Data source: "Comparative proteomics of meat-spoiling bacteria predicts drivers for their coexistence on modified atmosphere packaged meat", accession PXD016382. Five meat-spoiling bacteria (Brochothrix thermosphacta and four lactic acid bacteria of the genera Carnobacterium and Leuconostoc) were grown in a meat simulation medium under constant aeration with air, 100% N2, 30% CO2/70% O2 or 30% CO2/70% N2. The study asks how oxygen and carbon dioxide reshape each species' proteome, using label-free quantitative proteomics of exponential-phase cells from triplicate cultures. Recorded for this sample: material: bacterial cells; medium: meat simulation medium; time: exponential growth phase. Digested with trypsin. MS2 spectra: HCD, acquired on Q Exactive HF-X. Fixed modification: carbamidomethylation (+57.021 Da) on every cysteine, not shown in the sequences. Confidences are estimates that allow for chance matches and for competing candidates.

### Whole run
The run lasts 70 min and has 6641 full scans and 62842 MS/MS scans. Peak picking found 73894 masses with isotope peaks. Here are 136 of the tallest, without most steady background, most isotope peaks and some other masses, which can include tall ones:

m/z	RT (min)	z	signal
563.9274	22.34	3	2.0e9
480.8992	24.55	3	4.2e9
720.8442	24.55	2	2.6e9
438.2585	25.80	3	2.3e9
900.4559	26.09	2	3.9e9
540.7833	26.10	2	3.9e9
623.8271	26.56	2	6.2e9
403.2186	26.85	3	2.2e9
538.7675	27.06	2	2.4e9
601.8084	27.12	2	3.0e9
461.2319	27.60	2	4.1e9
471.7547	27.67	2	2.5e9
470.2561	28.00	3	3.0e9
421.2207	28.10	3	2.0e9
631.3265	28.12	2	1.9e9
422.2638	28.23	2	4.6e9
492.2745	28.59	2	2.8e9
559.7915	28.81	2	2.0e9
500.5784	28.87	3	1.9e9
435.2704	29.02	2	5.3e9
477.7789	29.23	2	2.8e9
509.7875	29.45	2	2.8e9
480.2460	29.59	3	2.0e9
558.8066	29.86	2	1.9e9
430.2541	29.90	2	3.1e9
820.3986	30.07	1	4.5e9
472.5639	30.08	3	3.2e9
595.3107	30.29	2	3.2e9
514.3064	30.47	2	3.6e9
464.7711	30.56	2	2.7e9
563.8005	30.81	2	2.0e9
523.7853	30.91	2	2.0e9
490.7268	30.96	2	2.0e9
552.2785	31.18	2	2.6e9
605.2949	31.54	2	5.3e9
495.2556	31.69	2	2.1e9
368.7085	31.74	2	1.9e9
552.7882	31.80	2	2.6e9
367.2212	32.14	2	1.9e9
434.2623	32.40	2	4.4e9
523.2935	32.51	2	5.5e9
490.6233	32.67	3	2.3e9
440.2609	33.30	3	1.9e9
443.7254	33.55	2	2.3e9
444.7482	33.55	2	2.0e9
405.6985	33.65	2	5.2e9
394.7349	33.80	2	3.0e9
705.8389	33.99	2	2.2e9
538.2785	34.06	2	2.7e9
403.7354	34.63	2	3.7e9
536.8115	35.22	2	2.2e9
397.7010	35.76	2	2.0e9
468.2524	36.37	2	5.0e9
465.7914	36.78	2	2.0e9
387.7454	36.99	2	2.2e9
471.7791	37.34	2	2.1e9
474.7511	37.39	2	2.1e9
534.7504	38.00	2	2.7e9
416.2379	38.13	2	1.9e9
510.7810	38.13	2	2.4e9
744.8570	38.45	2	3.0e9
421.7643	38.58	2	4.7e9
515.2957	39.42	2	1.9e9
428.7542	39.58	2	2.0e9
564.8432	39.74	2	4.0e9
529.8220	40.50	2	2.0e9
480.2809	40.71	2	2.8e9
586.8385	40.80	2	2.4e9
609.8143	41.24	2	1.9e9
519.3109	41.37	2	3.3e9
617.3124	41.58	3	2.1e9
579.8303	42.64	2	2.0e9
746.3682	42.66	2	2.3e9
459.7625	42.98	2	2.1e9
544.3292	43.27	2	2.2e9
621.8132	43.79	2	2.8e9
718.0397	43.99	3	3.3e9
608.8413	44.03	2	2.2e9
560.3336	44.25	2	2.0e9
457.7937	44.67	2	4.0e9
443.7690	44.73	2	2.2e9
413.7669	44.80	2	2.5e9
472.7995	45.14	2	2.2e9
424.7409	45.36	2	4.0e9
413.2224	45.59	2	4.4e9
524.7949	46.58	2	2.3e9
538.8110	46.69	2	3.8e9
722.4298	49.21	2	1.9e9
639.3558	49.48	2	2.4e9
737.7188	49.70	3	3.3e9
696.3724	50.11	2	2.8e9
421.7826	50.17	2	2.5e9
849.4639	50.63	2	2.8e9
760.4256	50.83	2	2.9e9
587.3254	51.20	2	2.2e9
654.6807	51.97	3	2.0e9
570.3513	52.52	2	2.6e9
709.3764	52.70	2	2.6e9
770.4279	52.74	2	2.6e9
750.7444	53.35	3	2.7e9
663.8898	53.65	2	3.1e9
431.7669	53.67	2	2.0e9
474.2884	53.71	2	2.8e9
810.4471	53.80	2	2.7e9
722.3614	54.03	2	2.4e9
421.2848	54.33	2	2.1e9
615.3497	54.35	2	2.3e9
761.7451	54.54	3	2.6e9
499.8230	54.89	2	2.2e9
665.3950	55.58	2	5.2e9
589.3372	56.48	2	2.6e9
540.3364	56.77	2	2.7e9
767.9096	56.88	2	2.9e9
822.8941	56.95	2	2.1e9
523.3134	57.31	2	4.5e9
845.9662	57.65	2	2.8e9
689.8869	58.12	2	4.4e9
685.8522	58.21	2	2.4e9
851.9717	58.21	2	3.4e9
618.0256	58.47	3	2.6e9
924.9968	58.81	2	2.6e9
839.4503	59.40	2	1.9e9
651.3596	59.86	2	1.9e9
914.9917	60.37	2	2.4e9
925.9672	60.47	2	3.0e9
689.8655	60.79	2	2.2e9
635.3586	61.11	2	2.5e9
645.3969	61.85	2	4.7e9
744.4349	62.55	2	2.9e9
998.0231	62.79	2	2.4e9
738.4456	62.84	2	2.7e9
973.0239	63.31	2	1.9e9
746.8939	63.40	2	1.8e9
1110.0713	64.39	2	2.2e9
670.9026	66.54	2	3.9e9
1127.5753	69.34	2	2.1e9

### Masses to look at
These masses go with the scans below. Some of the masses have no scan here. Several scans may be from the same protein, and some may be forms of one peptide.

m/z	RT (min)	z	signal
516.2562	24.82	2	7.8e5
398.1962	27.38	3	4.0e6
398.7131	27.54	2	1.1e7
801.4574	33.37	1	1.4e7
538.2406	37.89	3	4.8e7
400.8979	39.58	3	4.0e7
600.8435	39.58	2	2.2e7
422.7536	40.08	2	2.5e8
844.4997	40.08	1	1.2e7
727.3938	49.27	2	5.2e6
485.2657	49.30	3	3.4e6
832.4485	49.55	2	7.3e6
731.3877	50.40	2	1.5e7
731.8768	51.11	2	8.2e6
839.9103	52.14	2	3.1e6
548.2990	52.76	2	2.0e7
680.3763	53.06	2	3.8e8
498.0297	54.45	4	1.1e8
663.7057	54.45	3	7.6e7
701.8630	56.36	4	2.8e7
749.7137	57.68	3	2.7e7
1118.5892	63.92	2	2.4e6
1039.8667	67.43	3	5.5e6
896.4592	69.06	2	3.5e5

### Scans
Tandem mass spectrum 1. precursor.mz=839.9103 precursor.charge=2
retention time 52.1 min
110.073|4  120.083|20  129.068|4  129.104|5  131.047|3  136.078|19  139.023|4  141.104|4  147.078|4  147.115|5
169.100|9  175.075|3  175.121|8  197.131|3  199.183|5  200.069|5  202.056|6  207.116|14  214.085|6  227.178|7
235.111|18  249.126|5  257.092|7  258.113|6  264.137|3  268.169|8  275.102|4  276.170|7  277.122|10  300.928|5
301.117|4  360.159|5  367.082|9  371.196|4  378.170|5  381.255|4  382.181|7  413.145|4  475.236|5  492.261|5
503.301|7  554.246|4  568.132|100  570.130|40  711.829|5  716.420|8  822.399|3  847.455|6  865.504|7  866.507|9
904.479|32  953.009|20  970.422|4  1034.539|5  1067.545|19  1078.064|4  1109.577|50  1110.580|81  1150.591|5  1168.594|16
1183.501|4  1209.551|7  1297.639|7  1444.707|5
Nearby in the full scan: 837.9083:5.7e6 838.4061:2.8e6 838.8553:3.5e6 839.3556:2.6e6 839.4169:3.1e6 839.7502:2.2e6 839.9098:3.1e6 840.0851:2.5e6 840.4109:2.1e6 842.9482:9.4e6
Proposed peptides:
  AYFETYGMNVNITR (0.99)
Source protein: dTDP-glucose 4,6-dehydratase (rfbB, A0AAW9K6B7)
Labelled peaks:
110.073|4[?]  120.083|20[immonium F]  129.068|4[?]  129.104|5[?]  131.047|3[?]  136.078|19[immonium Y]  139.023|4[?]  141.104|4[?]  147.078|4[?]  147.115|5[?]
169.100|9[?]  175.075|3[?]  175.121|8[y1]  197.131|3[?]  199.183|5[?]  200.069|5[?]  202.056|6[?]  207.116|14[a2]  214.085|6[?]  227.178|7[?]
235.111|18[b2]  249.126|5[?]  257.092|7[?]  258.113|6[?]  264.137|3[?]  268.169|8[?]  275.102|4[?]  276.170|7[y2]  277.122|10[?]  300.928|5[?]
301.117|4[?]  360.159|5[internal FET-H2O]  367.082|9[?]  371.196|4[?]  378.170|5[internal FET]  381.255|4[?]  382.181|7[b3]  413.145|4[?]  475.236|5[?]  492.261|5[?]
503.301|7[y4]  554.246|4[?]  568.132|100[?]  570.130|40[?]  711.829|5[?]  716.420|8[y6]  822.399|3[?]  847.455|6[y7]  865.504|7[?]  866.507|9[?]
904.479|32[y8]  953.009|20[?]  970.422|4[?]  1034.539|5[?]  1067.545|19[y9]  1078.064|4[?]  1109.577|50[?]  1110.580|81[?]  1150.591|5[y10-H2O]  1168.594|16[y10]
1183.501|4[?]  1209.551|7[?]  1297.639|7[y11]  1444.707|5[y12]

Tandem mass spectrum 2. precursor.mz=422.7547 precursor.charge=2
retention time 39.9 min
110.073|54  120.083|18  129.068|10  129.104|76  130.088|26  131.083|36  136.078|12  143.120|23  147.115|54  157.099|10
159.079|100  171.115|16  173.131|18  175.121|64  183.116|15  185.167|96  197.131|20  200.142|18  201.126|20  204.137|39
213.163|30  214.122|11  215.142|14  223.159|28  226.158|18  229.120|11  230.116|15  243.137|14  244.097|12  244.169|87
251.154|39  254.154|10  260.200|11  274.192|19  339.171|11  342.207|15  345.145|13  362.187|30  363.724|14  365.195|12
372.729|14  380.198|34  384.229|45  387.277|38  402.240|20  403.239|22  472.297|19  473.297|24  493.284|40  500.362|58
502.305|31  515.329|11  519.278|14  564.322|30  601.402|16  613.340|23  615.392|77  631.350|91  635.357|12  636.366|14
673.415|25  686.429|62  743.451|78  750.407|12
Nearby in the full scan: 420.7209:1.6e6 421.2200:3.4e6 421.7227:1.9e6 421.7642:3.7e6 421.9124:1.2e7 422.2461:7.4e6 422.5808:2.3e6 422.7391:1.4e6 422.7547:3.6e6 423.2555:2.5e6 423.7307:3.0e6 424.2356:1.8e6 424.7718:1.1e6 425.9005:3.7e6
Proposed peptides:
  TGADLLVR (0.99)
Source protein: dTDP-glucose 4,6-dehydratase (rfbB, A0AAW9K6B7)
Labelled peaks:
110.073|54[?]  120.083|18[?]  129.068|10[?]  129.104|76[?]  130.088|26[?]  131.083|36[a2]  136.078|12[?]  143.120|23[?]  147.115|54[?]  157.099|10[?]
159.079|100[b2]  171.115|16[?]  173.131|18[?]  175.121|64[y1]  183.116|15[?]  185.167|96[?]  197.131|20[?]  200.142|18[?]  201.126|20[?]  204.137|39[?]
213.163|30[?]  214.122|11[?]  215.142|14[?]  223.159|28[?]  226.158|18[?]  229.120|11[?]  230.116|15[b3]  243.137|14[?]  244.097|12[internal GAD]  244.169|87[?]
251.154|39[?]  254.154|10[?]  260.200|11[?]  274.192|19[y2]  339.171|11[?]  342.207|15[internal DLL]  345.145|13[b4]  362.187|30[?]  363.724|14[?]  365.195|12[?]
372.729|14[?]  380.198|34[?]  384.229|45[?]  387.277|38[y3]  402.240|20[?]  403.239|22[?]  472.297|19[?]  473.297|24[?]  493.284|40[?]  500.362|58[y4]
502.305|31[?]  515.329|11[?]  519.278|14[?]  564.322|30[?]  601.402|16[?]  613.340|23[?]  615.392|77[y5]  631.350|91[?]  635.357|12[?]  636.366|14[?]
673.415|25[?]  686.429|62[y6]  743.451|78[y7]  750.407|12[?]
Further peaks fit a co-eluting peptide: HIELAANIGTPK (3+, m/z 421.91): y1 147.115, y2 244.169, b2 251.154, b3 380.198, y4 402.240, b4 493.284, y5 515.329, b5 564.322, b6 635.357

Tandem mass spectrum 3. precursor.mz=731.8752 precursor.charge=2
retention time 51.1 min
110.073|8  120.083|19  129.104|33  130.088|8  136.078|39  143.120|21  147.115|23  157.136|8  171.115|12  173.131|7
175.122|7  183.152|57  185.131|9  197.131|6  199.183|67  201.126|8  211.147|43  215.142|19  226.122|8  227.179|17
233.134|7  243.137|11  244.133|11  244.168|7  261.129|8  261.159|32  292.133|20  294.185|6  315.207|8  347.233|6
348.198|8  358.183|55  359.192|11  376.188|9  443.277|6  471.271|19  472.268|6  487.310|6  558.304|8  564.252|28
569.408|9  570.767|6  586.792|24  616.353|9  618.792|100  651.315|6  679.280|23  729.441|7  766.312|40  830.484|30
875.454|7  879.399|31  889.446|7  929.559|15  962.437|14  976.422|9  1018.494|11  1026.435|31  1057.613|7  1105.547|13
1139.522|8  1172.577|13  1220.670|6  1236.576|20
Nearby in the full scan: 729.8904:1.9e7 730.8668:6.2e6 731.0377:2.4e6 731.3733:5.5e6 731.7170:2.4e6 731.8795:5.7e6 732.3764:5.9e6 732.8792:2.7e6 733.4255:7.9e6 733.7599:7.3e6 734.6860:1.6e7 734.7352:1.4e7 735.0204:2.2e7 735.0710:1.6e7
Proposed peptides:
  LIPLM(+15.99)ISN(+0.98)GMDNK (0.99)
Source protein: dTDP-glucose 4,6-dehydratase (rfbB, A0AAW9K6B7)
Labelled peaks:
110.073|8[?]  120.083|19[?]  129.104|33[y1-H2O]  130.088|8[y1-NH3]  136.078|39[?]  143.120|21[?]  147.115|23[y1]  157.136|8[?]  171.115|12[?]  173.131|7[?]
175.122|7[?]  183.152|57[?]  185.131|9[?]  197.131|6[?]  199.183|67[a2]  201.126|8[?]  211.147|43[?]  215.142|19[?]  226.122|8[?]  227.179|17[b2]
233.134|7[?]  243.137|11[?]  244.133|11[y2-NH3]  244.168|7[?]  261.129|8[?]  261.159|32[y2]  292.133|20[?]  294.185|6[?]  315.207|8[?]  347.233|6[?]
348.198|8[?]  358.183|55[internal PLM(+15.99)]  359.192|11[?]  376.188|9[y3]  443.277|6[?]  471.271|19[internal IPLM(+15.99)]  472.268|6[?]  487.310|6[?]  558.304|8[internal PLM(+15.99)IS]  564.252|28[y5]
569.408|9[?]  570.767|6[?]  586.792|24[y11-CH4SO 2+]  616.353|9[?]  618.792|100[y11 2+]  651.315|6[?]  679.280|23[y6]  729.441|7[?]  766.312|40[y7]  830.484|30[?]
875.454|7[?]  879.399|31[y8]  889.446|7[?]  929.559|15[?]  962.437|14[y9-CH4SO]  976.422|9[?]  1018.494|11[?]  1026.435|31[y9]  1057.613|7[?]  1105.547|13[?]
1139.522|8[y10]  1172.577|13[y11-CH4SO]  1220.670|6[?]  1236.576|20[y11]

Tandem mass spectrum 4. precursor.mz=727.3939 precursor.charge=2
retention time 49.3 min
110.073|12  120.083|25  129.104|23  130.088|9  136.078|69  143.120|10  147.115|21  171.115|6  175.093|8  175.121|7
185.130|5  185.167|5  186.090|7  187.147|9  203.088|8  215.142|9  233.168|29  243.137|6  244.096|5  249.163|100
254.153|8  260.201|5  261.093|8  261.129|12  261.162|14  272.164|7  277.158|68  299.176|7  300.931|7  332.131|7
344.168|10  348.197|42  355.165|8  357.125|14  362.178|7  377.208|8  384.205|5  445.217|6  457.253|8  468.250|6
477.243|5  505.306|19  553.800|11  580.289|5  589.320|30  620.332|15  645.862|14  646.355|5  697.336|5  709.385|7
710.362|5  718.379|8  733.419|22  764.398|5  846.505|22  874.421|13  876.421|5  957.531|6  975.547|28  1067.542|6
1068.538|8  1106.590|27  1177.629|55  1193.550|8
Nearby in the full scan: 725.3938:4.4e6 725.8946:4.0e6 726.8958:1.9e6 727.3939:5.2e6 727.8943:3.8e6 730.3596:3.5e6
Proposed peptides:
  YLAMEILDKTEK (0.99)
Source protein: 16S rRNA (cytosine(967)-C(5))-methyltransferase (rsmB, A0AAW9JV06)
Labelled peaks:
110.073|12[?]  120.083|25[?]  129.104|23[y1-H2O]  130.088|9[y1-NH3]  136.078|69[immonium Y]  143.120|10[?]  147.115|21[y1]  171.115|6[?]  175.093|8[internal AM-CO]  175.121|7[?]
185.130|5[internal LA]  185.167|5[?]  186.090|7[?]  187.147|9[?]  203.088|8[internal AM]  215.142|9[internal EI-CO]  233.168|29[?]  243.137|6[internal EI]  244.096|5[?]  249.163|100[a2]
254.153|8[?]  260.201|5[?]  261.093|8[internal ME]  261.129|12[?]  261.162|14[?]  272.164|7[?]  277.158|68[b2]  299.176|7[?]  300.931|7[?]  332.131|7[internal AME]
344.168|10[?]  348.197|42[b3]  355.165|8[?]  357.125|14[?]  362.178|7[?]  377.208|8[y3]  384.205|5[?]  445.217|6[internal LAME]  457.253|8[?]  468.250|6[?]
477.243|5[?]  505.306|19[y4]  553.800|11[y9 2+]  580.289|5[?]  589.320|30[y10 2+]  620.332|15[y5]  645.862|14[y11 2+]  646.355|5[?]  697.336|5[?]  709.385|7[?]
710.362|5[?]  718.379|8[?]  733.419|22[y6]  764.398|5[?]  846.505|22[y7]  874.421|13[?]  876.421|5[?]  957.531|6[y8-H2O]  975.547|28[y8]  1067.542|6[?]
1068.538|8[?]  1106.590|27[y9]  1177.629|55[y10]  1193.550|8[?]

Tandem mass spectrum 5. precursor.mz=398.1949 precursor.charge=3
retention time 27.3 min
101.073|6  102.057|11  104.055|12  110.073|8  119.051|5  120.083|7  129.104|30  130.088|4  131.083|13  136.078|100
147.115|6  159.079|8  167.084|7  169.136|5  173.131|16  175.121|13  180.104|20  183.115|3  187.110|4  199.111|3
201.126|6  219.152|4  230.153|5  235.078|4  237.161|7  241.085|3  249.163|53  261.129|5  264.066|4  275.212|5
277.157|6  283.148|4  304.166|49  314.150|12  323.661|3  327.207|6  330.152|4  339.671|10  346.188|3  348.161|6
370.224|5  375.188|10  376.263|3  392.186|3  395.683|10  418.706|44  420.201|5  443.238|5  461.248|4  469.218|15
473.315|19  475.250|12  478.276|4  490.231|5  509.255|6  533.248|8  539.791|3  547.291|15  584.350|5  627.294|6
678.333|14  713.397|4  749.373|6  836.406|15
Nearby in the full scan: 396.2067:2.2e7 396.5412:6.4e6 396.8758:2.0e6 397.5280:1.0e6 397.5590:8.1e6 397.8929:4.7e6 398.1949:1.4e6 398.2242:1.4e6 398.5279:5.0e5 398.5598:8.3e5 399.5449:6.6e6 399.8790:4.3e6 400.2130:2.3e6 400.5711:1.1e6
Proposed peptides:
  QMSVTHYGNR (0.90)
Source protein: GGDEF domain-containing protein (RAK27_02335, A0AAW9JQA2)
Labelled peaks:
101.073|6[a1]  102.057|11[?]  104.055|12[immonium M]  110.073|8[immonium H]  119.051|5[?]  120.083|7[?]  129.104|30[?]  130.088|4[?]  131.083|13[?]  136.078|100[immonium Y]
147.115|6[?]  159.079|8[?]  167.084|7[?]  169.136|5[?]  173.131|16[?]  175.121|13[y1]  180.104|20[?]  183.115|3[?]  187.110|4[?]  199.111|3[?]
201.126|6[?]  219.152|4[?]  230.153|5[?]  235.078|4[?]  237.161|7[?]  241.085|3[?]  249.163|53[?]  261.129|5[?]  264.066|4[?]  275.212|5[?]
277.157|6[?]  283.148|4[?]  304.166|49[?]  314.150|12[?]  323.661|3[y5 2+]  327.207|6[?]  330.152|4[?]  339.671|10[?]  346.188|3[y3]  348.161|6[?]
370.224|5[?]  375.188|10[?]  376.263|3[?]  392.186|3[precursor-H2O 3+]  395.683|10[?]  418.706|44[?]  420.201|5[?]  443.238|5[?]  461.248|4[?]  469.218|15[?]
473.315|19[?]  475.250|12[?]  478.276|4[?]  490.231|5[?]  509.255|6[y4]  533.248|8[?]  539.791|3[?]  547.291|15[?]  584.350|5[?]  627.294|6[?]
678.333|14[?]  713.397|4[?]  749.373|6[?]  836.406|15[?]

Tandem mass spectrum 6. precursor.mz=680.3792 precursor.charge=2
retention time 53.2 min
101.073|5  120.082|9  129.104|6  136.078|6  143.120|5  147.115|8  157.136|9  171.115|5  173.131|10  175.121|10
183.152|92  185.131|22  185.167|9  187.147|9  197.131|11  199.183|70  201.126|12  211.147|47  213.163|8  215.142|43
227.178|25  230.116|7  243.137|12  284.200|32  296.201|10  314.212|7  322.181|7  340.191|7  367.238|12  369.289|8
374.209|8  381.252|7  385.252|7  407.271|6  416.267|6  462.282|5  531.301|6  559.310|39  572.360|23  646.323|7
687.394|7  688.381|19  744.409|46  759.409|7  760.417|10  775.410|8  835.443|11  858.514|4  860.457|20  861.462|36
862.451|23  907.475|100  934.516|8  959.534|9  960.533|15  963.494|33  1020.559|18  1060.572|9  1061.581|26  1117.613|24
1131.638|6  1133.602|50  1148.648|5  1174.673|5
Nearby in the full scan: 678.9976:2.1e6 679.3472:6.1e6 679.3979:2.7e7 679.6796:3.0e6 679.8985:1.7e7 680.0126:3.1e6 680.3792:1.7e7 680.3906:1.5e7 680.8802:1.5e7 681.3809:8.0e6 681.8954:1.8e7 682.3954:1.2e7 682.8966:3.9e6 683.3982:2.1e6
Proposed peptides:
  ELPIYGDGLNIR (0.99)
Source protein: dTDP-glucose 4,6-dehydratase (rfbB, A0AAW9K6B7)
Labelled peaks:
101.073|5[?]  120.082|9[?]  129.104|6[?]  136.078|6[immonium Y]  143.120|5[?]  147.115|8[?]  157.136|9[?]  171.115|5[?]  173.131|10[?]  175.121|10[y1]
183.152|92[?]  185.131|22[?]  185.167|9[?]  187.147|9[?]  197.131|11[?]  199.183|70[?]  201.126|12[?]  211.147|47[?]  213.163|8[?]  215.142|43[a2]
227.178|25[?]  230.116|7[?]  243.137|12[b2]  284.200|32[?]  296.201|10[?]  314.212|7[?]  322.181|7[b3-H2O]  340.191|7[b3]  367.238|12[?]  369.289|8[?]
374.209|8[internal PIY]  381.252|7[?]  385.252|7[?]  407.271|6[?]  416.267|6[?]  462.282|5[?]  531.301|6[?]  559.310|39[y10 2+]  572.360|23[y5]  646.323|7[?]
687.394|7[?]  688.381|19[?]  744.409|46[y7]  759.409|7[?]  760.417|10[?]  775.410|8[?]  835.443|11[?]  858.514|4[?]  860.457|20[?]  861.462|36[?]
862.451|23[?]  907.475|100[y8]  934.516|8[?]  959.534|9[?]  960.533|15[?]  963.494|33[?]  1020.559|18[y9]  1060.572|9[?]  1061.581|26[?]  1117.613|24[y10]
1131.638|6[?]  1133.602|50[?]  1148.648|5[?]  1174.673|5[?]
Further peaks fit a co-eluting peptide: IIGLTSSPEALMK (2+, m/z 680.40): y1 147.115, b2 227.178, b3 284.200, y4 462.282, y6 688.381, y7 775.410, y9 963.494, y11 1133.602

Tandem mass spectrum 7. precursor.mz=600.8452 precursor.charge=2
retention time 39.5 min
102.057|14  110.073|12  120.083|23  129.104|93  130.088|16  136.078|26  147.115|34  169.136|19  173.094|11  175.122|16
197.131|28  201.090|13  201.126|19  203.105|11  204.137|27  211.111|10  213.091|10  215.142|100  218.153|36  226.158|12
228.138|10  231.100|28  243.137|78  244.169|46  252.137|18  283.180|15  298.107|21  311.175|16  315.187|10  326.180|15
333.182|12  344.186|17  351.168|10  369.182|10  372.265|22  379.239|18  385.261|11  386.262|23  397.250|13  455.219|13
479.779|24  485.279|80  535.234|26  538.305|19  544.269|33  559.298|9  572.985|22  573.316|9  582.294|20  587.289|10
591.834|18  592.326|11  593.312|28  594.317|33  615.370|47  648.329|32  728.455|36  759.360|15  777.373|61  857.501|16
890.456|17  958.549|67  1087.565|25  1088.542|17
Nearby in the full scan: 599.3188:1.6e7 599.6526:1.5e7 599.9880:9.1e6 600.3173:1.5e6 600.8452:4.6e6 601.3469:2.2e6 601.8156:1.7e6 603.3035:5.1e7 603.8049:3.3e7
Proposed peptides:
  LETELGWKPK (0.99)
Source protein: dTDP-glucose 4,6-dehydratase (rfbB, A0AAW9K6B7)
Labelled peaks:
102.057|14[immonium E]  110.073|12[?]  120.083|23[?]  129.104|93[y1-H2O]  130.088|16[y1-NH3]  136.078|26[?]  147.115|34[y1]  169.136|19[?]  173.094|11[?]  175.122|16[?]
197.131|28[?]  201.090|13[?]  201.126|19[?]  203.105|11[?]  204.137|27[?]  211.111|10[?]  213.091|10[?]  215.142|100[a2]  218.153|36[?]  226.158|12[y2-H2O]
228.138|10[?]  231.100|28[?]  243.137|78[b2]  244.169|46[y2]  252.137|18[?]  283.180|15[?]  298.107|21[?]  311.175|16[?]  315.187|10[?]  326.180|15[?]
333.182|12[?]  344.186|17[b3]  351.168|10[?]  369.182|10[?]  372.265|22[y3]  379.239|18[?]  385.261|11[?]  386.262|23[?]  397.250|13[?]  455.219|13[b4-H2O]
479.779|24[y8 2+]  485.279|80[?]  535.234|26[?]  538.305|19[?]  544.269|33[?]  559.298|9[?]  572.985|22[?]  573.316|9[?]  582.294|20[?]  587.289|10[?]
591.834|18[precursor-H2O 2+]  592.326|11[precursor-NH3 2+]  593.312|28[?]  594.317|33[?]  615.370|47[y5]  648.329|32[?]  728.455|36[y6]  759.360|15[?]  777.373|61[?]  857.501|16[y7]
890.456|17[?]  958.549|67[y8]  1087.565|25[?]  1088.542|17[?]

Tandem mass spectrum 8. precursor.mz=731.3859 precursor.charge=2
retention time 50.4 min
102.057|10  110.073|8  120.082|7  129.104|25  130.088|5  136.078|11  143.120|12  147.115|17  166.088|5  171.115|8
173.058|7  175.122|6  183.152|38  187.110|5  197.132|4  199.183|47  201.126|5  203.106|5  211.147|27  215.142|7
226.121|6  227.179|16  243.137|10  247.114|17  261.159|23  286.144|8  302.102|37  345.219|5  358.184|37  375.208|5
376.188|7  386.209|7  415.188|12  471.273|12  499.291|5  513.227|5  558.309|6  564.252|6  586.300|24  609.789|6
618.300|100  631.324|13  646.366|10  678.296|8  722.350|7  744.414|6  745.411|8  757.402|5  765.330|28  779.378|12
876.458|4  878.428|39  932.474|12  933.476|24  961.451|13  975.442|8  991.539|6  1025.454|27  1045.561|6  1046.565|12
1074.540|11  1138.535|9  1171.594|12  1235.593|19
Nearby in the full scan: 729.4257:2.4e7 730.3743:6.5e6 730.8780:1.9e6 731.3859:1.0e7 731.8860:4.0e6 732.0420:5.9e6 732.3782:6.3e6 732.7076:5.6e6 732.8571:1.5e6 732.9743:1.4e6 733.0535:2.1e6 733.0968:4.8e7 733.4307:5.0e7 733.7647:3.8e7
Against scan 3, the neutral mass is about 0.98 Da lighter. The peaks in common include that scan's b2, y1, y2, y3 and y5. Moved by the same mass: that scan's y6 to 678.296, y7 to 765.330, y9 to 1025.454, y10 to 1138.535, y11 to 1235.593.
Proposed peptides:
  LIPLM(+15.99)ISNGMDNK (0.99)
Source protein: dTDP-glucose 4,6-dehydratase (rfbB, A0AAW9K6B7)
Labelled peaks:
102.057|10[?]  110.073|8[?]  120.082|7[?]  129.104|25[y1-H2O]  130.088|5[y1-NH3]  136.078|11[?]  143.120|12[?]  147.115|17[y1]  166.088|5[?]  171.115|8[?]
173.058|7[?]  175.122|6[?]  183.152|38[?]  187.110|5[?]  197.132|4[?]  199.183|47[a2]  201.126|5[?]  203.106|5[?]  211.147|27[?]  215.142|7[?]
226.121|6[?]  227.179|16[b2]  243.137|10[?]  247.114|17[?]  261.159|23[y2]  286.144|8[?]  302.102|37[?]  345.219|5[?]  358.184|37[internal PLM(+15.99)]  375.208|5[?]
376.188|7[y3]  386.209|7[?]  415.188|12[?]  471.273|12[internal IPLM(+15.99)]  499.291|5[?]  513.227|5[y9 2+]  558.309|6[?]  564.252|6[y5]  586.300|24[y11-CH4SO 2+]  609.789|6[y11-NH3 2+]
618.300|100[y11 2+]  631.324|13[?]  646.366|10[?]  678.296|8[y6]  722.350|7[?]  744.414|6[?]  745.411|8[?]  757.402|5[?]  765.330|28[y7]  779.378|12[?]
876.458|4[?]  878.428|39[?]  932.474|12[?]  933.476|24[?]  961.451|13[y9-CH4SO]  975.442|8[?]  991.539|6[?]  1025.454|27[y9]  1045.561|6[?]  1046.565|12[?]
1074.540|11[y10-CH4SO]  1138.535|9[y10]  1171.594|12[y11-CH4SO]  1235.593|19[y11]
Further peaks fit a co-eluting peptide: DGEILGMIGQNGAGK (2+, m/z 730.38): b2 173.058, b3 302.102, b4 415.188, y7 631.324, y8 744.414, y10 932.474, y11 1045.561

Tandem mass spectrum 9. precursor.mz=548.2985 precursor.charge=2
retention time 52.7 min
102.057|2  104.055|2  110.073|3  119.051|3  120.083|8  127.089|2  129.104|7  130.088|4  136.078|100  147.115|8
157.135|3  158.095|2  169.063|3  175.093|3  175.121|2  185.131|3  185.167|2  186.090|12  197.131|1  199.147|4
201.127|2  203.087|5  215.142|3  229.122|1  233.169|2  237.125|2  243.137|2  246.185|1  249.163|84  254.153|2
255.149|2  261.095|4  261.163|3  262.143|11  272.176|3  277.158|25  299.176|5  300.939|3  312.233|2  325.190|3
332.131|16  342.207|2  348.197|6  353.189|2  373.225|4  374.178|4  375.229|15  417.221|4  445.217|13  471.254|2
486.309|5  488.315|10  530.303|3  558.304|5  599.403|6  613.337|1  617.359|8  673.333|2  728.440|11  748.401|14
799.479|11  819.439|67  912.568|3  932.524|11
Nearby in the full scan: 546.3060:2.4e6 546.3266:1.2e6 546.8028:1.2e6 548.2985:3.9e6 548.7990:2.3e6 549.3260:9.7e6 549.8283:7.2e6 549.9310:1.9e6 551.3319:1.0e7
Against scan 4, this peptide measures about 358.19 Da lighter. The peaks in common include that scan's b2, b3 and y1. Moved by the same mass: that scan's y5 to 262.143 (y2 here), y6 to 375.229 (y3 here), y7 to 488.315 (y4 here), y8 to 617.359 (y5 here), y9 to 748.401 (y6 here).
Proposed peptides:
  YLAMEILDK (0.99)
Source protein: 16S rRNA (cytosine(967)-C(5))-methyltransferase (rsmB, A0AAW9JV06)
Labelled peaks:
102.057|2[immonium E]  104.055|2[immonium M]  110.073|3[?]  119.051|3[?]  120.083|8[?]  127.089|2[?]  129.104|7[y1-H2O]  130.088|4[y1-NH3]  136.078|100[immonium Y]  147.115|8[y1]
157.135|3[internal LA-CO]  158.095|2[?]  169.063|3[?]  175.093|3[internal AM-CO]  175.121|2[?]  185.131|3[internal LA]  185.167|2[?]  186.090|12[?]  197.131|1[?]  199.147|4[?]
201.127|2[internal LD-CO]  203.087|5[internal AM]  215.142|3[internal EI-CO]  229.122|1[internal LD]  233.169|2[?]  237.125|2[?]  243.137|2[internal EI]  246.185|1[?]  249.163|84[a2]  254.153|2[?]
255.149|2[?]  261.095|4[internal ME]  261.163|3[?]  262.143|11[y2]  272.176|3[?]  277.158|25[b2]  299.176|5[?]  300.939|3[?]  312.233|2[?]  325.190|3[?]
332.131|16[internal AME]  342.207|2[internal ILD]  348.197|6[b3]  353.189|2[?]  373.225|4[?]  374.178|4[internal MEI]  375.229|15[y3]  417.221|4[?]  445.217|13[internal LAME]  471.254|2[internal EILD]
486.309|5[?]  488.315|10[y4]  530.303|3[?]  558.304|5[?]  599.403|6[?]  613.337|1[?]  617.359|8[y5]  673.333|2[?]  728.440|11[?]  748.401|14[y6]
799.479|11[?]  819.439|67[y7]  912.568|3[?]  932.524|11[y8]

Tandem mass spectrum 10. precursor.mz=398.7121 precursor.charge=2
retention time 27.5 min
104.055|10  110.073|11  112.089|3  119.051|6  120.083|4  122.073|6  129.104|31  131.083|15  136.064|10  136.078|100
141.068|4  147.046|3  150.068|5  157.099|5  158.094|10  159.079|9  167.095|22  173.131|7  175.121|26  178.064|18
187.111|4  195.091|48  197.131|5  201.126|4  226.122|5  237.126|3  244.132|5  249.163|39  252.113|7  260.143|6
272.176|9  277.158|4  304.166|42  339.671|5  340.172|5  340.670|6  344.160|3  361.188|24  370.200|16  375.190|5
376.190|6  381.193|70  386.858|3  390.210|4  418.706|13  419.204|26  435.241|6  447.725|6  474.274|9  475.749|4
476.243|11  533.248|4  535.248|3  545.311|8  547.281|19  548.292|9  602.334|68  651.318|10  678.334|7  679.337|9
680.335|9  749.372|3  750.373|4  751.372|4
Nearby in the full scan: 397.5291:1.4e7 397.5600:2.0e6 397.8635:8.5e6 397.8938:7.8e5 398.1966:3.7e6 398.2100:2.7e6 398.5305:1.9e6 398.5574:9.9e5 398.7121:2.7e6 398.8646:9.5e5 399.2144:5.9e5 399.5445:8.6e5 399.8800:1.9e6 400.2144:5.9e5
Proposed peptides: unidentified

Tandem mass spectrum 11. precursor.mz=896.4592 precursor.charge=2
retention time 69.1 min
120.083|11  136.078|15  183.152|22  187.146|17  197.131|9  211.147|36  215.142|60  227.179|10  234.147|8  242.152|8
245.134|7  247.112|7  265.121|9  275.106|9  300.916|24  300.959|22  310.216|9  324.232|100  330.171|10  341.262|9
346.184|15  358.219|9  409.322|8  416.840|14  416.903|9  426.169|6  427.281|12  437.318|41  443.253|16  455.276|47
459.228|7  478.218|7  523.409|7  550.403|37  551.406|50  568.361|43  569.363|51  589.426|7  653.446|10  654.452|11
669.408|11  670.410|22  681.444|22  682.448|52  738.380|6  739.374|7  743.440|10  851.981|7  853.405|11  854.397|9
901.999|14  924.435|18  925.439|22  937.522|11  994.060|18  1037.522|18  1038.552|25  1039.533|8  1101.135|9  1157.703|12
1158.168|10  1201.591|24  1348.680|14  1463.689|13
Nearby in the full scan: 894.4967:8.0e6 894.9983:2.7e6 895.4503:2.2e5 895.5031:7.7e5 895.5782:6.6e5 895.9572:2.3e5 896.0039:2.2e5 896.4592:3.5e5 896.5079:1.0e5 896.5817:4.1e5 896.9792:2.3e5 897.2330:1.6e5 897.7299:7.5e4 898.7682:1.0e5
Proposed peptides:
  LTLDFYLADFLDESK selected as M+2 (0.99)
Source protein: 16S rRNA (cytosine(967)-C(5))-methyltransferase (rsmB, A0AAW9JV06)
Labelled peaks:
120.083|11[immonium F]  136.078|15[immonium Y]  183.152|22[?]  187.146|17[a2]  197.131|9[b2-H2O]  211.147|36[?]  215.142|60[b2]  227.179|10[?]  234.147|8[y2]  242.152|8[?]
245.134|7[?]  247.112|7[?]  265.121|9[?]  275.106|9[?]  300.916|24[?]  300.959|22[?]  310.216|9[b3-H2O]  324.232|100[?]  330.171|10[?]  341.262|9[?]
346.184|15[?]  358.219|9[?]  409.322|8[?]  416.840|14[?]  416.903|9[?]  426.169|6[?]  427.281|12[?]  437.318|41[?]  443.253|16[b4]  455.276|47[?]
459.228|7[?]  478.218|7[y4]  523.409|7[?]  550.403|37[?]  551.406|50[?]  568.361|43[?]  569.363|51[?]  589.426|7[?]  653.446|10[?]  654.452|11[?]
669.408|11[?]  670.410|22[?]  681.444|22[?]  682.448|52[?]  738.380|6[y6]  739.374|7[?]  743.440|10[?]  851.981|7[?]  853.405|11[y7]  854.397|9[?]
901.999|14[?]  924.435|18[y8]  925.439|22[y8 13C]  937.522|11[b8]  994.060|18[?]  1037.522|18[y9]  1038.552|25[?]  1039.533|8[?]  1101.135|9[?]  1157.703|12[?]
1158.168|10[?]  1201.591|24[?]  1348.680|14[?]  1463.689|13[?]

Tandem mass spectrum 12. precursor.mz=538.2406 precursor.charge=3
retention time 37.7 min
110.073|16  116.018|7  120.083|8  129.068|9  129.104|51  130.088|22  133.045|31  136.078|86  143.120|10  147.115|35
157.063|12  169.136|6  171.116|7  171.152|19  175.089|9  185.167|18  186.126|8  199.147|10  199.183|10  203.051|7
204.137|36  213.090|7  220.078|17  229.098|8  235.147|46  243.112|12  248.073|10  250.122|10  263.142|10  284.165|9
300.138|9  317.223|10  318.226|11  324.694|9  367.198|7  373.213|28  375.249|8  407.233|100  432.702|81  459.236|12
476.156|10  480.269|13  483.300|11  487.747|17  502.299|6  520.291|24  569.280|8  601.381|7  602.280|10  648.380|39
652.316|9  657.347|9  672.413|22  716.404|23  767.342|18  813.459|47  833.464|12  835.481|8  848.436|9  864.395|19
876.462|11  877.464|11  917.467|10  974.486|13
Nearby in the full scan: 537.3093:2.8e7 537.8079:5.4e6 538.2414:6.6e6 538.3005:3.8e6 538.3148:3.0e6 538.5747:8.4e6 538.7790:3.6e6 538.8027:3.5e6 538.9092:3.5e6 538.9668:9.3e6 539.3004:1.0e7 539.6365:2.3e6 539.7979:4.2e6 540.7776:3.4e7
Proposed peptides:
  CSNNYGPYHFPEK (0.99)
Source protein: dTDP-glucose 4,6-dehydratase (rfbB, A0AAW9K6B7)
Labelled peaks:
110.073|16[immonium H]  116.018|7[?]  120.083|8[immonium F]  129.068|9[?]  129.104|51[y1-H2O]  130.088|22[y1-NH3]  133.045|31[a1]  136.078|86[immonium Y]  143.120|10[?]  147.115|35[y1]
157.063|12[?]  169.136|6[?]  171.116|7[?]  171.152|19[?]  175.089|9[?]  185.167|18[?]  186.126|8[?]  199.147|10[?]  199.183|10[?]  203.051|7[?]
204.137|36[?]  213.090|7[?]  220.078|17[a2]  229.098|8[?]  235.147|46[?]  243.112|12[?]  248.073|10[b2]  250.122|10[?]  263.142|10[?]  284.165|9[?]
300.138|9[?]  317.223|10[?]  318.226|11[?]  324.694|9[?]  367.198|7[?]  373.213|28[y3]  375.249|8[?]  407.233|100[?]  432.702|81[?]  459.236|12[y7 2+]
476.156|10[?]  480.269|13[?]  483.300|11[?]  487.747|17[y8 2+]  502.299|6[?]  520.291|24[?]  569.280|8[y9 2+]  601.381|7[?]  602.280|10[?]  648.380|39[?]
652.316|9[?]  657.347|9[y5]  672.413|22[?]  716.404|23[?]  767.342|18[?]  813.459|47[?]  833.464|12[?]  835.481|8[?]  848.436|9[?]  864.395|19[?]
876.462|11[?]  877.464|11[?]  917.467|10[y7]  974.486|13[y8]

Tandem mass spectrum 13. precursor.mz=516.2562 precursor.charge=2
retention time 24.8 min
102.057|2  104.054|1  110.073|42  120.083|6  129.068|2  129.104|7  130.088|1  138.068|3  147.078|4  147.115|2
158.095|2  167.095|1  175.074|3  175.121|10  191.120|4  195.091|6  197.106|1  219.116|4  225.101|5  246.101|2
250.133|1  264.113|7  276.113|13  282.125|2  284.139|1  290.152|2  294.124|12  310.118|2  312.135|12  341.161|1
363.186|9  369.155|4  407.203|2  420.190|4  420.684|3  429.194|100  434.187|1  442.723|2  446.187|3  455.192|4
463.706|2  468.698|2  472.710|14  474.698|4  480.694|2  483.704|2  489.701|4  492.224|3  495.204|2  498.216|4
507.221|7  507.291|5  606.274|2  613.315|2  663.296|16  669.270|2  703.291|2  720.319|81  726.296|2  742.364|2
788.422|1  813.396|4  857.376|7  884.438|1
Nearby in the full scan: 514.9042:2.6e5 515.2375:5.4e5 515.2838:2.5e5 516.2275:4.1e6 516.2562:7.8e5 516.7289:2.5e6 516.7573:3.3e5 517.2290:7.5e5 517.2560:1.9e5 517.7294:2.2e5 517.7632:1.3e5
Proposed peptides:
  FAAESHVDR (0.95)
Source protein: dTDP-glucose 4,6-dehydratase (rfbB, A0AAW9K6B7)
Labelled peaks:
102.057|2[immonium E]  104.054|1[?]  110.073|42[immonium H]  120.083|6[immonium F]  129.068|2[?]  129.104|7[?]  130.088|1[?]  138.068|3[?]  147.078|4[?]  147.115|2[?]
158.095|2[y1-NH3]  167.095|1[?]  175.074|3[?]  175.121|10[y1]  191.120|4[a2]  195.091|6[?]  197.106|1[internal SH-CO]  219.116|4[b2]  225.101|5[internal SH]  246.101|2[?]
250.133|1[?]  264.113|7[?]  276.113|13[?]  282.125|2[?]  284.139|1[?]  290.152|2[b3]  294.124|12[?]  310.118|2[?]  312.135|12[?]  341.161|1[?]
363.186|9[?]  369.155|4[?]  407.203|2[y7 2+]  420.190|4[b8-H2O 2+]  420.684|3[?]  429.194|100[b8 2+]  434.187|1[?]  442.723|2[y8 2+]  446.187|3[?]  455.192|4[?]
463.706|2[?]  468.698|2[?]  472.710|14[?]  474.698|4[?]  480.694|2[?]  483.704|2[?]  489.701|4[?]  492.224|3[?]  495.204|2[?]  498.216|4[?]
507.221|7[?]  507.291|5[?]  606.274|2[?]  613.315|2[y5]  663.296|16[?]  669.270|2[?]  703.291|2[?]  720.319|81[?]  726.296|2[?]  742.364|2[b7]
788.422|1[?]  813.396|4[y7]  857.376|7[?]  884.438|1[y8]

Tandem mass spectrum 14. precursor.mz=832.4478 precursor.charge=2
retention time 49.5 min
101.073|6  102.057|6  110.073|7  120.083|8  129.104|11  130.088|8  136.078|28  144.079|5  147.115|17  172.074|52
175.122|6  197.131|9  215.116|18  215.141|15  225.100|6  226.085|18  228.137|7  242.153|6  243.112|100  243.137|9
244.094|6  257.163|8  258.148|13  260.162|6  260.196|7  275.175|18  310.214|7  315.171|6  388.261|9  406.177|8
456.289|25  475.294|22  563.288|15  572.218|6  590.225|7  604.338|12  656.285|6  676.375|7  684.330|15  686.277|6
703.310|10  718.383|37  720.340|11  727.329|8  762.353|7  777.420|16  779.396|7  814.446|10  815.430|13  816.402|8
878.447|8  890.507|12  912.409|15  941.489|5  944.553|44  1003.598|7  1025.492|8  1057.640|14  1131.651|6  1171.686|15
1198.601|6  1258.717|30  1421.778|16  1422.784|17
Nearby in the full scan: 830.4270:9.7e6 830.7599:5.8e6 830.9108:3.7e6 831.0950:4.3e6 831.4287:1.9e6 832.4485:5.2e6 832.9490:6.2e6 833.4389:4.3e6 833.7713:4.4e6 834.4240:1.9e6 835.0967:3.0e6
Proposed peptides:
  NGAYSNLLLNESIQK (0.99)
Source protein: 16S rRNA (cytosine(967)-C(5))-methyltransferase (rsmB, A0AAW9JV06)
Labelled peaks:
101.073|6[immonium Q]  102.057|6[immonium E]  110.073|7[?]  120.083|8[?]  129.104|11[y1-H2O]  130.088|8[y1-NH3]  136.078|28[immonium Y]  144.079|5[a2]  147.115|17[y1]  172.074|52[b2]
175.122|6[?]  197.131|9[?]  215.116|18[a3]  215.141|15[?]  225.100|6[b3-H2O]  226.085|18[b3-NH3]  228.137|7[internal NL]  242.153|6[internal IQ]  243.112|100[b3]  243.137|9[?]
244.094|6[internal NE]  257.163|8[y2-H2O]  258.148|13[y2-NH3]  260.162|6[?]  260.196|7[?]  275.175|18[y2]  310.214|7[?]  315.171|6[internal SNL]  388.261|9[y3]  406.177|8[b4]
456.289|25[?]  475.294|22[y4]  563.288|15[?]  572.218|6[?]  590.225|7[b6-NH3]  604.338|12[y5]  656.285|6[?]  676.375|7[?]  684.330|15[?]  686.277|6[?]
703.310|10[b7-NH3]  718.383|37[y6]  720.340|11[b7]  727.329|8[?]  762.353|7[?]  777.420|16[?]  779.396|7[?]  814.446|10[y7-NH3]  815.430|13[?]  816.402|8[b8-NH3]
878.447|8[?]  890.507|12[?]  912.409|15[?]  941.489|5[?]  944.553|44[y8]  1003.598|7[?]  1025.492|8[?]  1057.640|14[y9]  1131.651|6[?]  1171.686|15[y10]
1198.601|6[?]  1258.717|30[y11]  1421.778|16[y12]  1422.784|17[y12 13C]
Further peaks fit a co-eluting peptide: HFNQEAGQLENVQLITISNNTK (3+, m/z 833.44): y5 563.288, b5 656.285, y6 676.375, b6 727.329, y7 777.420, y8 890.507, b8 912.409, y9 1003.598, b9 1025.492, y10 1131.651

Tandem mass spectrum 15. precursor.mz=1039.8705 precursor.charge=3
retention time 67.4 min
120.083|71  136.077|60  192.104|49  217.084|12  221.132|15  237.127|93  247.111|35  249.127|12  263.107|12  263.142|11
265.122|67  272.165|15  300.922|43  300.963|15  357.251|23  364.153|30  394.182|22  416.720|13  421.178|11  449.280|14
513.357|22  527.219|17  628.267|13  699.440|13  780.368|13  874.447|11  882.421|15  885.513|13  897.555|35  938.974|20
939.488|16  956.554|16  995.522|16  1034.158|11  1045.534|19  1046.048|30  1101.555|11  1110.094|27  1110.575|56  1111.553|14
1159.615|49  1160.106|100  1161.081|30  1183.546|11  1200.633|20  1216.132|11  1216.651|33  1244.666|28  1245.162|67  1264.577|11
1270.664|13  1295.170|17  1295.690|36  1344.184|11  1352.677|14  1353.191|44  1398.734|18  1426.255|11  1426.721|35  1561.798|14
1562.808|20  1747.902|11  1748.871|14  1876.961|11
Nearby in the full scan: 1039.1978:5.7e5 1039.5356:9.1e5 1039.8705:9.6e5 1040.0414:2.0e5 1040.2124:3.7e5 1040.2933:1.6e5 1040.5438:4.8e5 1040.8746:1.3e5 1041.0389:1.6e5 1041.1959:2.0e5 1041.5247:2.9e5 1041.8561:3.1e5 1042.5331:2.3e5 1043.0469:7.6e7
Proposed peptides:
  YTFDTGIVETIEWYQANEAWWRPLK selected as M+1 (0.90)
Source protein: dTDP-glucose 4,6-dehydratase (rfbB, A0AAW9K6B7)
Labelled peaks:
120.083|71[immonium F]  136.077|60[immonium Y]  192.104|49[?]  217.084|12[internal DT]  221.132|15[internal TF-CO]  237.127|93[a2]  247.111|35[b2-H2O]  249.127|12[internal TF]  263.107|12[internal FD]  263.142|11[?]
265.122|67[b2]  272.165|15[internal TGI]  300.922|43[?]  300.963|15[?]  357.251|23[y3]  364.153|30[internal TFD]  394.182|22[b3-H2O]  416.720|13[?]  421.178|11[internal FDTG]  449.280|14[?]
513.357|22[y4]  527.219|17[b4]  628.267|13[b5]  699.440|13[y5]  780.368|13[b7-H2O]  874.447|11[y13 2+]  882.421|15[?]  885.513|13[y6]  897.555|35[?]  938.974|20[y14 2+]
939.488|16[?]  956.554|16[y7]  995.522|16[y15 2+]  1034.158|11[?]  1045.534|19[?]  1046.048|30[y16 2+]  1101.555|11[y17-H2O 2+]  1110.094|27[?]  1110.575|56[y17 2+]  1111.553|14[?]
1159.615|49[?]  1160.106|100[y18 2+]  1161.081|30[?]  1183.546|11[?]  1200.633|20[?]  1216.132|11[?]  1216.651|33[y19 2+]  1244.666|28[?]  1245.162|67[y20 2+]  1264.577|11[?]
1270.664|13[y10]  1295.170|17[?]  1295.690|36[y21 2+]  1344.184|11[y22-H2O 2+]  1352.677|14[?]  1353.191|44[y22 2+]  1398.734|18[y11]  1426.255|11[?]  1426.721|35[y23 2+]  1561.798|14[y12]
1562.808|20[y12 13C]  1747.902|11[y13]  1748.871|14[?]  1876.961|11[y14]

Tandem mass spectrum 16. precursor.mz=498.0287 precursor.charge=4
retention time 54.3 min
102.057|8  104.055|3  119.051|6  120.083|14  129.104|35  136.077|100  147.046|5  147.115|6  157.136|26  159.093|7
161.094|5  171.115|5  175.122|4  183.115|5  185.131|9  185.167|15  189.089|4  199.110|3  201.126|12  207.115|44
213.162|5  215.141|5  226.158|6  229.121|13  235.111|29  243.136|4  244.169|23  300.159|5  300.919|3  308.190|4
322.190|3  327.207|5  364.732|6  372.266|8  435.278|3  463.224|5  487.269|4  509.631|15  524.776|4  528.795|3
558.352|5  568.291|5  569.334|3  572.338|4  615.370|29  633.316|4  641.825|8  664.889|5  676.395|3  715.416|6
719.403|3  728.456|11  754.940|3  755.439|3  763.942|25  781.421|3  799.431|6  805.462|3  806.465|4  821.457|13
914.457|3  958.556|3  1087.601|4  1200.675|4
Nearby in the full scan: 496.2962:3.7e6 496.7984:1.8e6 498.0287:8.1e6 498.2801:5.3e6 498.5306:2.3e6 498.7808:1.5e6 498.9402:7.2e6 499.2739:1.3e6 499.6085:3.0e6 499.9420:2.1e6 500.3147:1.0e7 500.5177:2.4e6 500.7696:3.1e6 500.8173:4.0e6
Compared with scan 7, this peptide measures about 788.41 Da heavier. The peaks in common include that scan's y1, y2, y3, y5, y6 and y8.
Proposed peptides:
  YAIDPTKLETELGWKPK (0.99)
Source protein: dTDP-glucose 4,6-dehydratase (rfbB, A0AAW9K6B7)
Labelled peaks:
102.057|8[immonium E]  104.055|3[?]  119.051|6[?]  120.083|14[?]  129.104|35[y1-H2O]  136.077|100[immonium Y]  147.046|5[?]  147.115|6[y1]  157.136|26[internal AI-CO]  159.093|7[immonium W]
161.094|5[?]  171.115|5[internal LG]  175.122|4[?]  183.115|5[?]  185.131|9[internal AI]  185.167|15[?]  189.089|4[?]  199.110|3[internal PT]  201.126|12[internal ID-CO]  207.115|44[a2]
213.162|5[?]  215.141|5[internal LE-CO]  226.158|6[y2-H2O]  229.121|13[internal ID]  235.111|29[b2]  243.136|4[internal LE]  244.169|23[y2]  300.159|5[internal AID]  300.919|3[?]  308.190|4[y5 2+]
322.190|3[?]  327.207|5[internal PTK]  364.732|6[y6 2+]  372.266|8[y3]  435.278|3[?]  463.224|5[b4]  487.269|4[?]  509.631|15[y13 3+]  524.776|4[?]  528.795|3[?]
558.352|5[y4]  568.291|5[?]  569.334|3[internal PTKLE]  572.338|4[?]  615.370|29[y5]  633.316|4[?]  641.825|8[?]  664.889|5[y11 2+]  676.395|3[?]  715.416|6[y12 2+]
719.403|3[?]  728.456|11[y6]  754.940|3[y13-H2O 2+]  755.439|3[y13-H2O 2+ 13C]  763.942|25[y13 2+]  781.421|3[?]  799.431|6[?]  805.462|3[?]  806.465|4[?]  821.457|13[y14 2+]
914.457|3[?]  958.556|3[y8]  1087.601|4[y9]  1200.675|4[y10]

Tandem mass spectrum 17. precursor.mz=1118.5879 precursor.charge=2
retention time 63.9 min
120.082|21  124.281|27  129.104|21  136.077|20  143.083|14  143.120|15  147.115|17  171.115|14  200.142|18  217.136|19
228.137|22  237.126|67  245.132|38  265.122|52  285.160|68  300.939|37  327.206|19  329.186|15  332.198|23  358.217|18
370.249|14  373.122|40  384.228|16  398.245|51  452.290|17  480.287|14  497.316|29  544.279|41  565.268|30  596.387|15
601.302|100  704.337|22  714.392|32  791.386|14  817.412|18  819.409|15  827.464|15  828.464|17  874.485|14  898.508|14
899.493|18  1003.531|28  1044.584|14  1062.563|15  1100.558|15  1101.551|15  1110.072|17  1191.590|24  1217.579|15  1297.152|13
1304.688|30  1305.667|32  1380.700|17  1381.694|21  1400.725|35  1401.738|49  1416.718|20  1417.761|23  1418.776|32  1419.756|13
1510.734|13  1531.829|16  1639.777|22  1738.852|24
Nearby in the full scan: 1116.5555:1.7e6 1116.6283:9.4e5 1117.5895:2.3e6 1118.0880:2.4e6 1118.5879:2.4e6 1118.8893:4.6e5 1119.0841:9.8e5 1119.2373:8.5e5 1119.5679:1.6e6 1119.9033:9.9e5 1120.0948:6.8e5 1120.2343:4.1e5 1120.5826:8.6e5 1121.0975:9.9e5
Proposed peptides:
  IGGEEFALLIENESLEETLK selected as M+2 (0.55)
Source protein: GGDEF domain-containing protein (RAK27_02335, A0AAW9JQA2), if the peptide is right
Labelled peaks:
120.082|21[immonium F]  124.281|27[?]  129.104|21[y1-H2O]  136.077|20[?]  143.083|14[?]  143.120|15[a2]  147.115|17[y1]  171.115|14[b2]  200.142|18[a3]  217.136|19[?]
228.137|22[b3]  237.126|67[?]  245.132|38[?]  265.122|52[?]  285.160|68[?]  300.939|37[?]  327.206|19[?]  329.186|15[?]  332.198|23[?]  358.217|18[?]
370.249|14[?]  373.122|40[?]  384.228|16[?]  398.245|51[?]  452.290|17[?]  480.287|14[?]  497.316|29[?]  544.279|41[?]  565.268|30[?]  596.387|15[?]
601.302|100[?]  704.337|22[b7]  714.392|32[?]  791.386|14[?]  817.412|18[b8]  819.409|15[?]  827.464|15[?]  828.464|17[?]  874.485|14[?]  898.508|14[?]
899.493|18[?]  1003.531|28[?]  1044.584|14[?]  1062.563|15[?]  1100.558|15[?]  1101.551|15[?]  1110.072|17[?]  1191.590|24[y10]  1217.579|15[?]  1297.152|13[?]
1304.688|30[?]  1305.667|32[?]  1380.700|17[?]  1381.694|21[?]  1400.725|35[y12-NH3]  1401.738|49[y12-NH3 13C]  1416.718|20[?]  1417.761|23[y12]  1418.776|32[y12 13C]  1419.756|13[?]
1510.734|13[?]  1531.829|16[?]  1639.777|22[?]  1738.852|24[?]

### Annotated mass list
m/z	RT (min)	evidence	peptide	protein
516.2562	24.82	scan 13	FAAESHVDR	rfbB
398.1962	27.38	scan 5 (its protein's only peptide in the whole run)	QMSVTHYGNR	GGDEF domain-containing protein (A0AAW9JQA2) (rests on one peptide)
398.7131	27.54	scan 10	unassigned	-
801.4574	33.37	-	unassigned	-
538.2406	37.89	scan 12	CSNNYGPYHFPEK	rfbB
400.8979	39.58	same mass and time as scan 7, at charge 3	LETELGWKPK	rfbB
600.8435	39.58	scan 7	LETELGWKPK	rfbB
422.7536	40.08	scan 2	TGADLLVR	rfbB
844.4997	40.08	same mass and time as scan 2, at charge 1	TGADLLVR	rfbB
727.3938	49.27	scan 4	YLAMEILDKTEK	rsmB
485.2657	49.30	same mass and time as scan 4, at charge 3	YLAMEILDKTEK	rsmB
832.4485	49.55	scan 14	NGAYSNLLLNESIQK	rsmB
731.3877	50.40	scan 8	LIPLM(+15.99)ISNGMDNK	rfbB
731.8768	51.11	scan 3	LIPLM(+15.99)ISN(+0.98)GMDNK	rfbB
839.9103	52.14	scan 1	AYFETYGMNVNITR	rfbB
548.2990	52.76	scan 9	YLAMEILDK	rsmB
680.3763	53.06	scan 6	ELPIYGDGLNIR	rfbB
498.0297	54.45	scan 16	YAIDPTKLETELGWKPK	rfbB
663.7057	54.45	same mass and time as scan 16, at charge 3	YAIDPTKLETELGWKPK	rfbB
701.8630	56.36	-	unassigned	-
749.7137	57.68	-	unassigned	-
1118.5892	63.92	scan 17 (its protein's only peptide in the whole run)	IGGEEFALLIENESLEETLK selected as M+2 (uncertain)	GGDEF domain-containing protein (A0AAW9JQA2), if the peptide is right (rests on one peptide)
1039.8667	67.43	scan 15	YTFDTGIVETIEWYQANEAWWRPLK selected as M+1	rfbB
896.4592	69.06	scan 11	LTLDFYLADFLDESK selected as M+2	rsmB

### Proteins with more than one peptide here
- Scans 1, 2, 3, 6, 7, 8, 12, 13, 15 and 16: 9 peptides of dTDP-glucose 4,6-dehydratase (rfbB, A0AAW9K6B7). These scans cover residues 81-89, 155-214 and 280-321 of its 327 residues.
- Scans 4, 9, 11 and 14: 4 peptides of 16S rRNA (cytosine(967)-C(5))-methyltransferase (rsmB, A0AAW9JV06). These scans cover residues 23-49 and 72-86 of its 462 residues.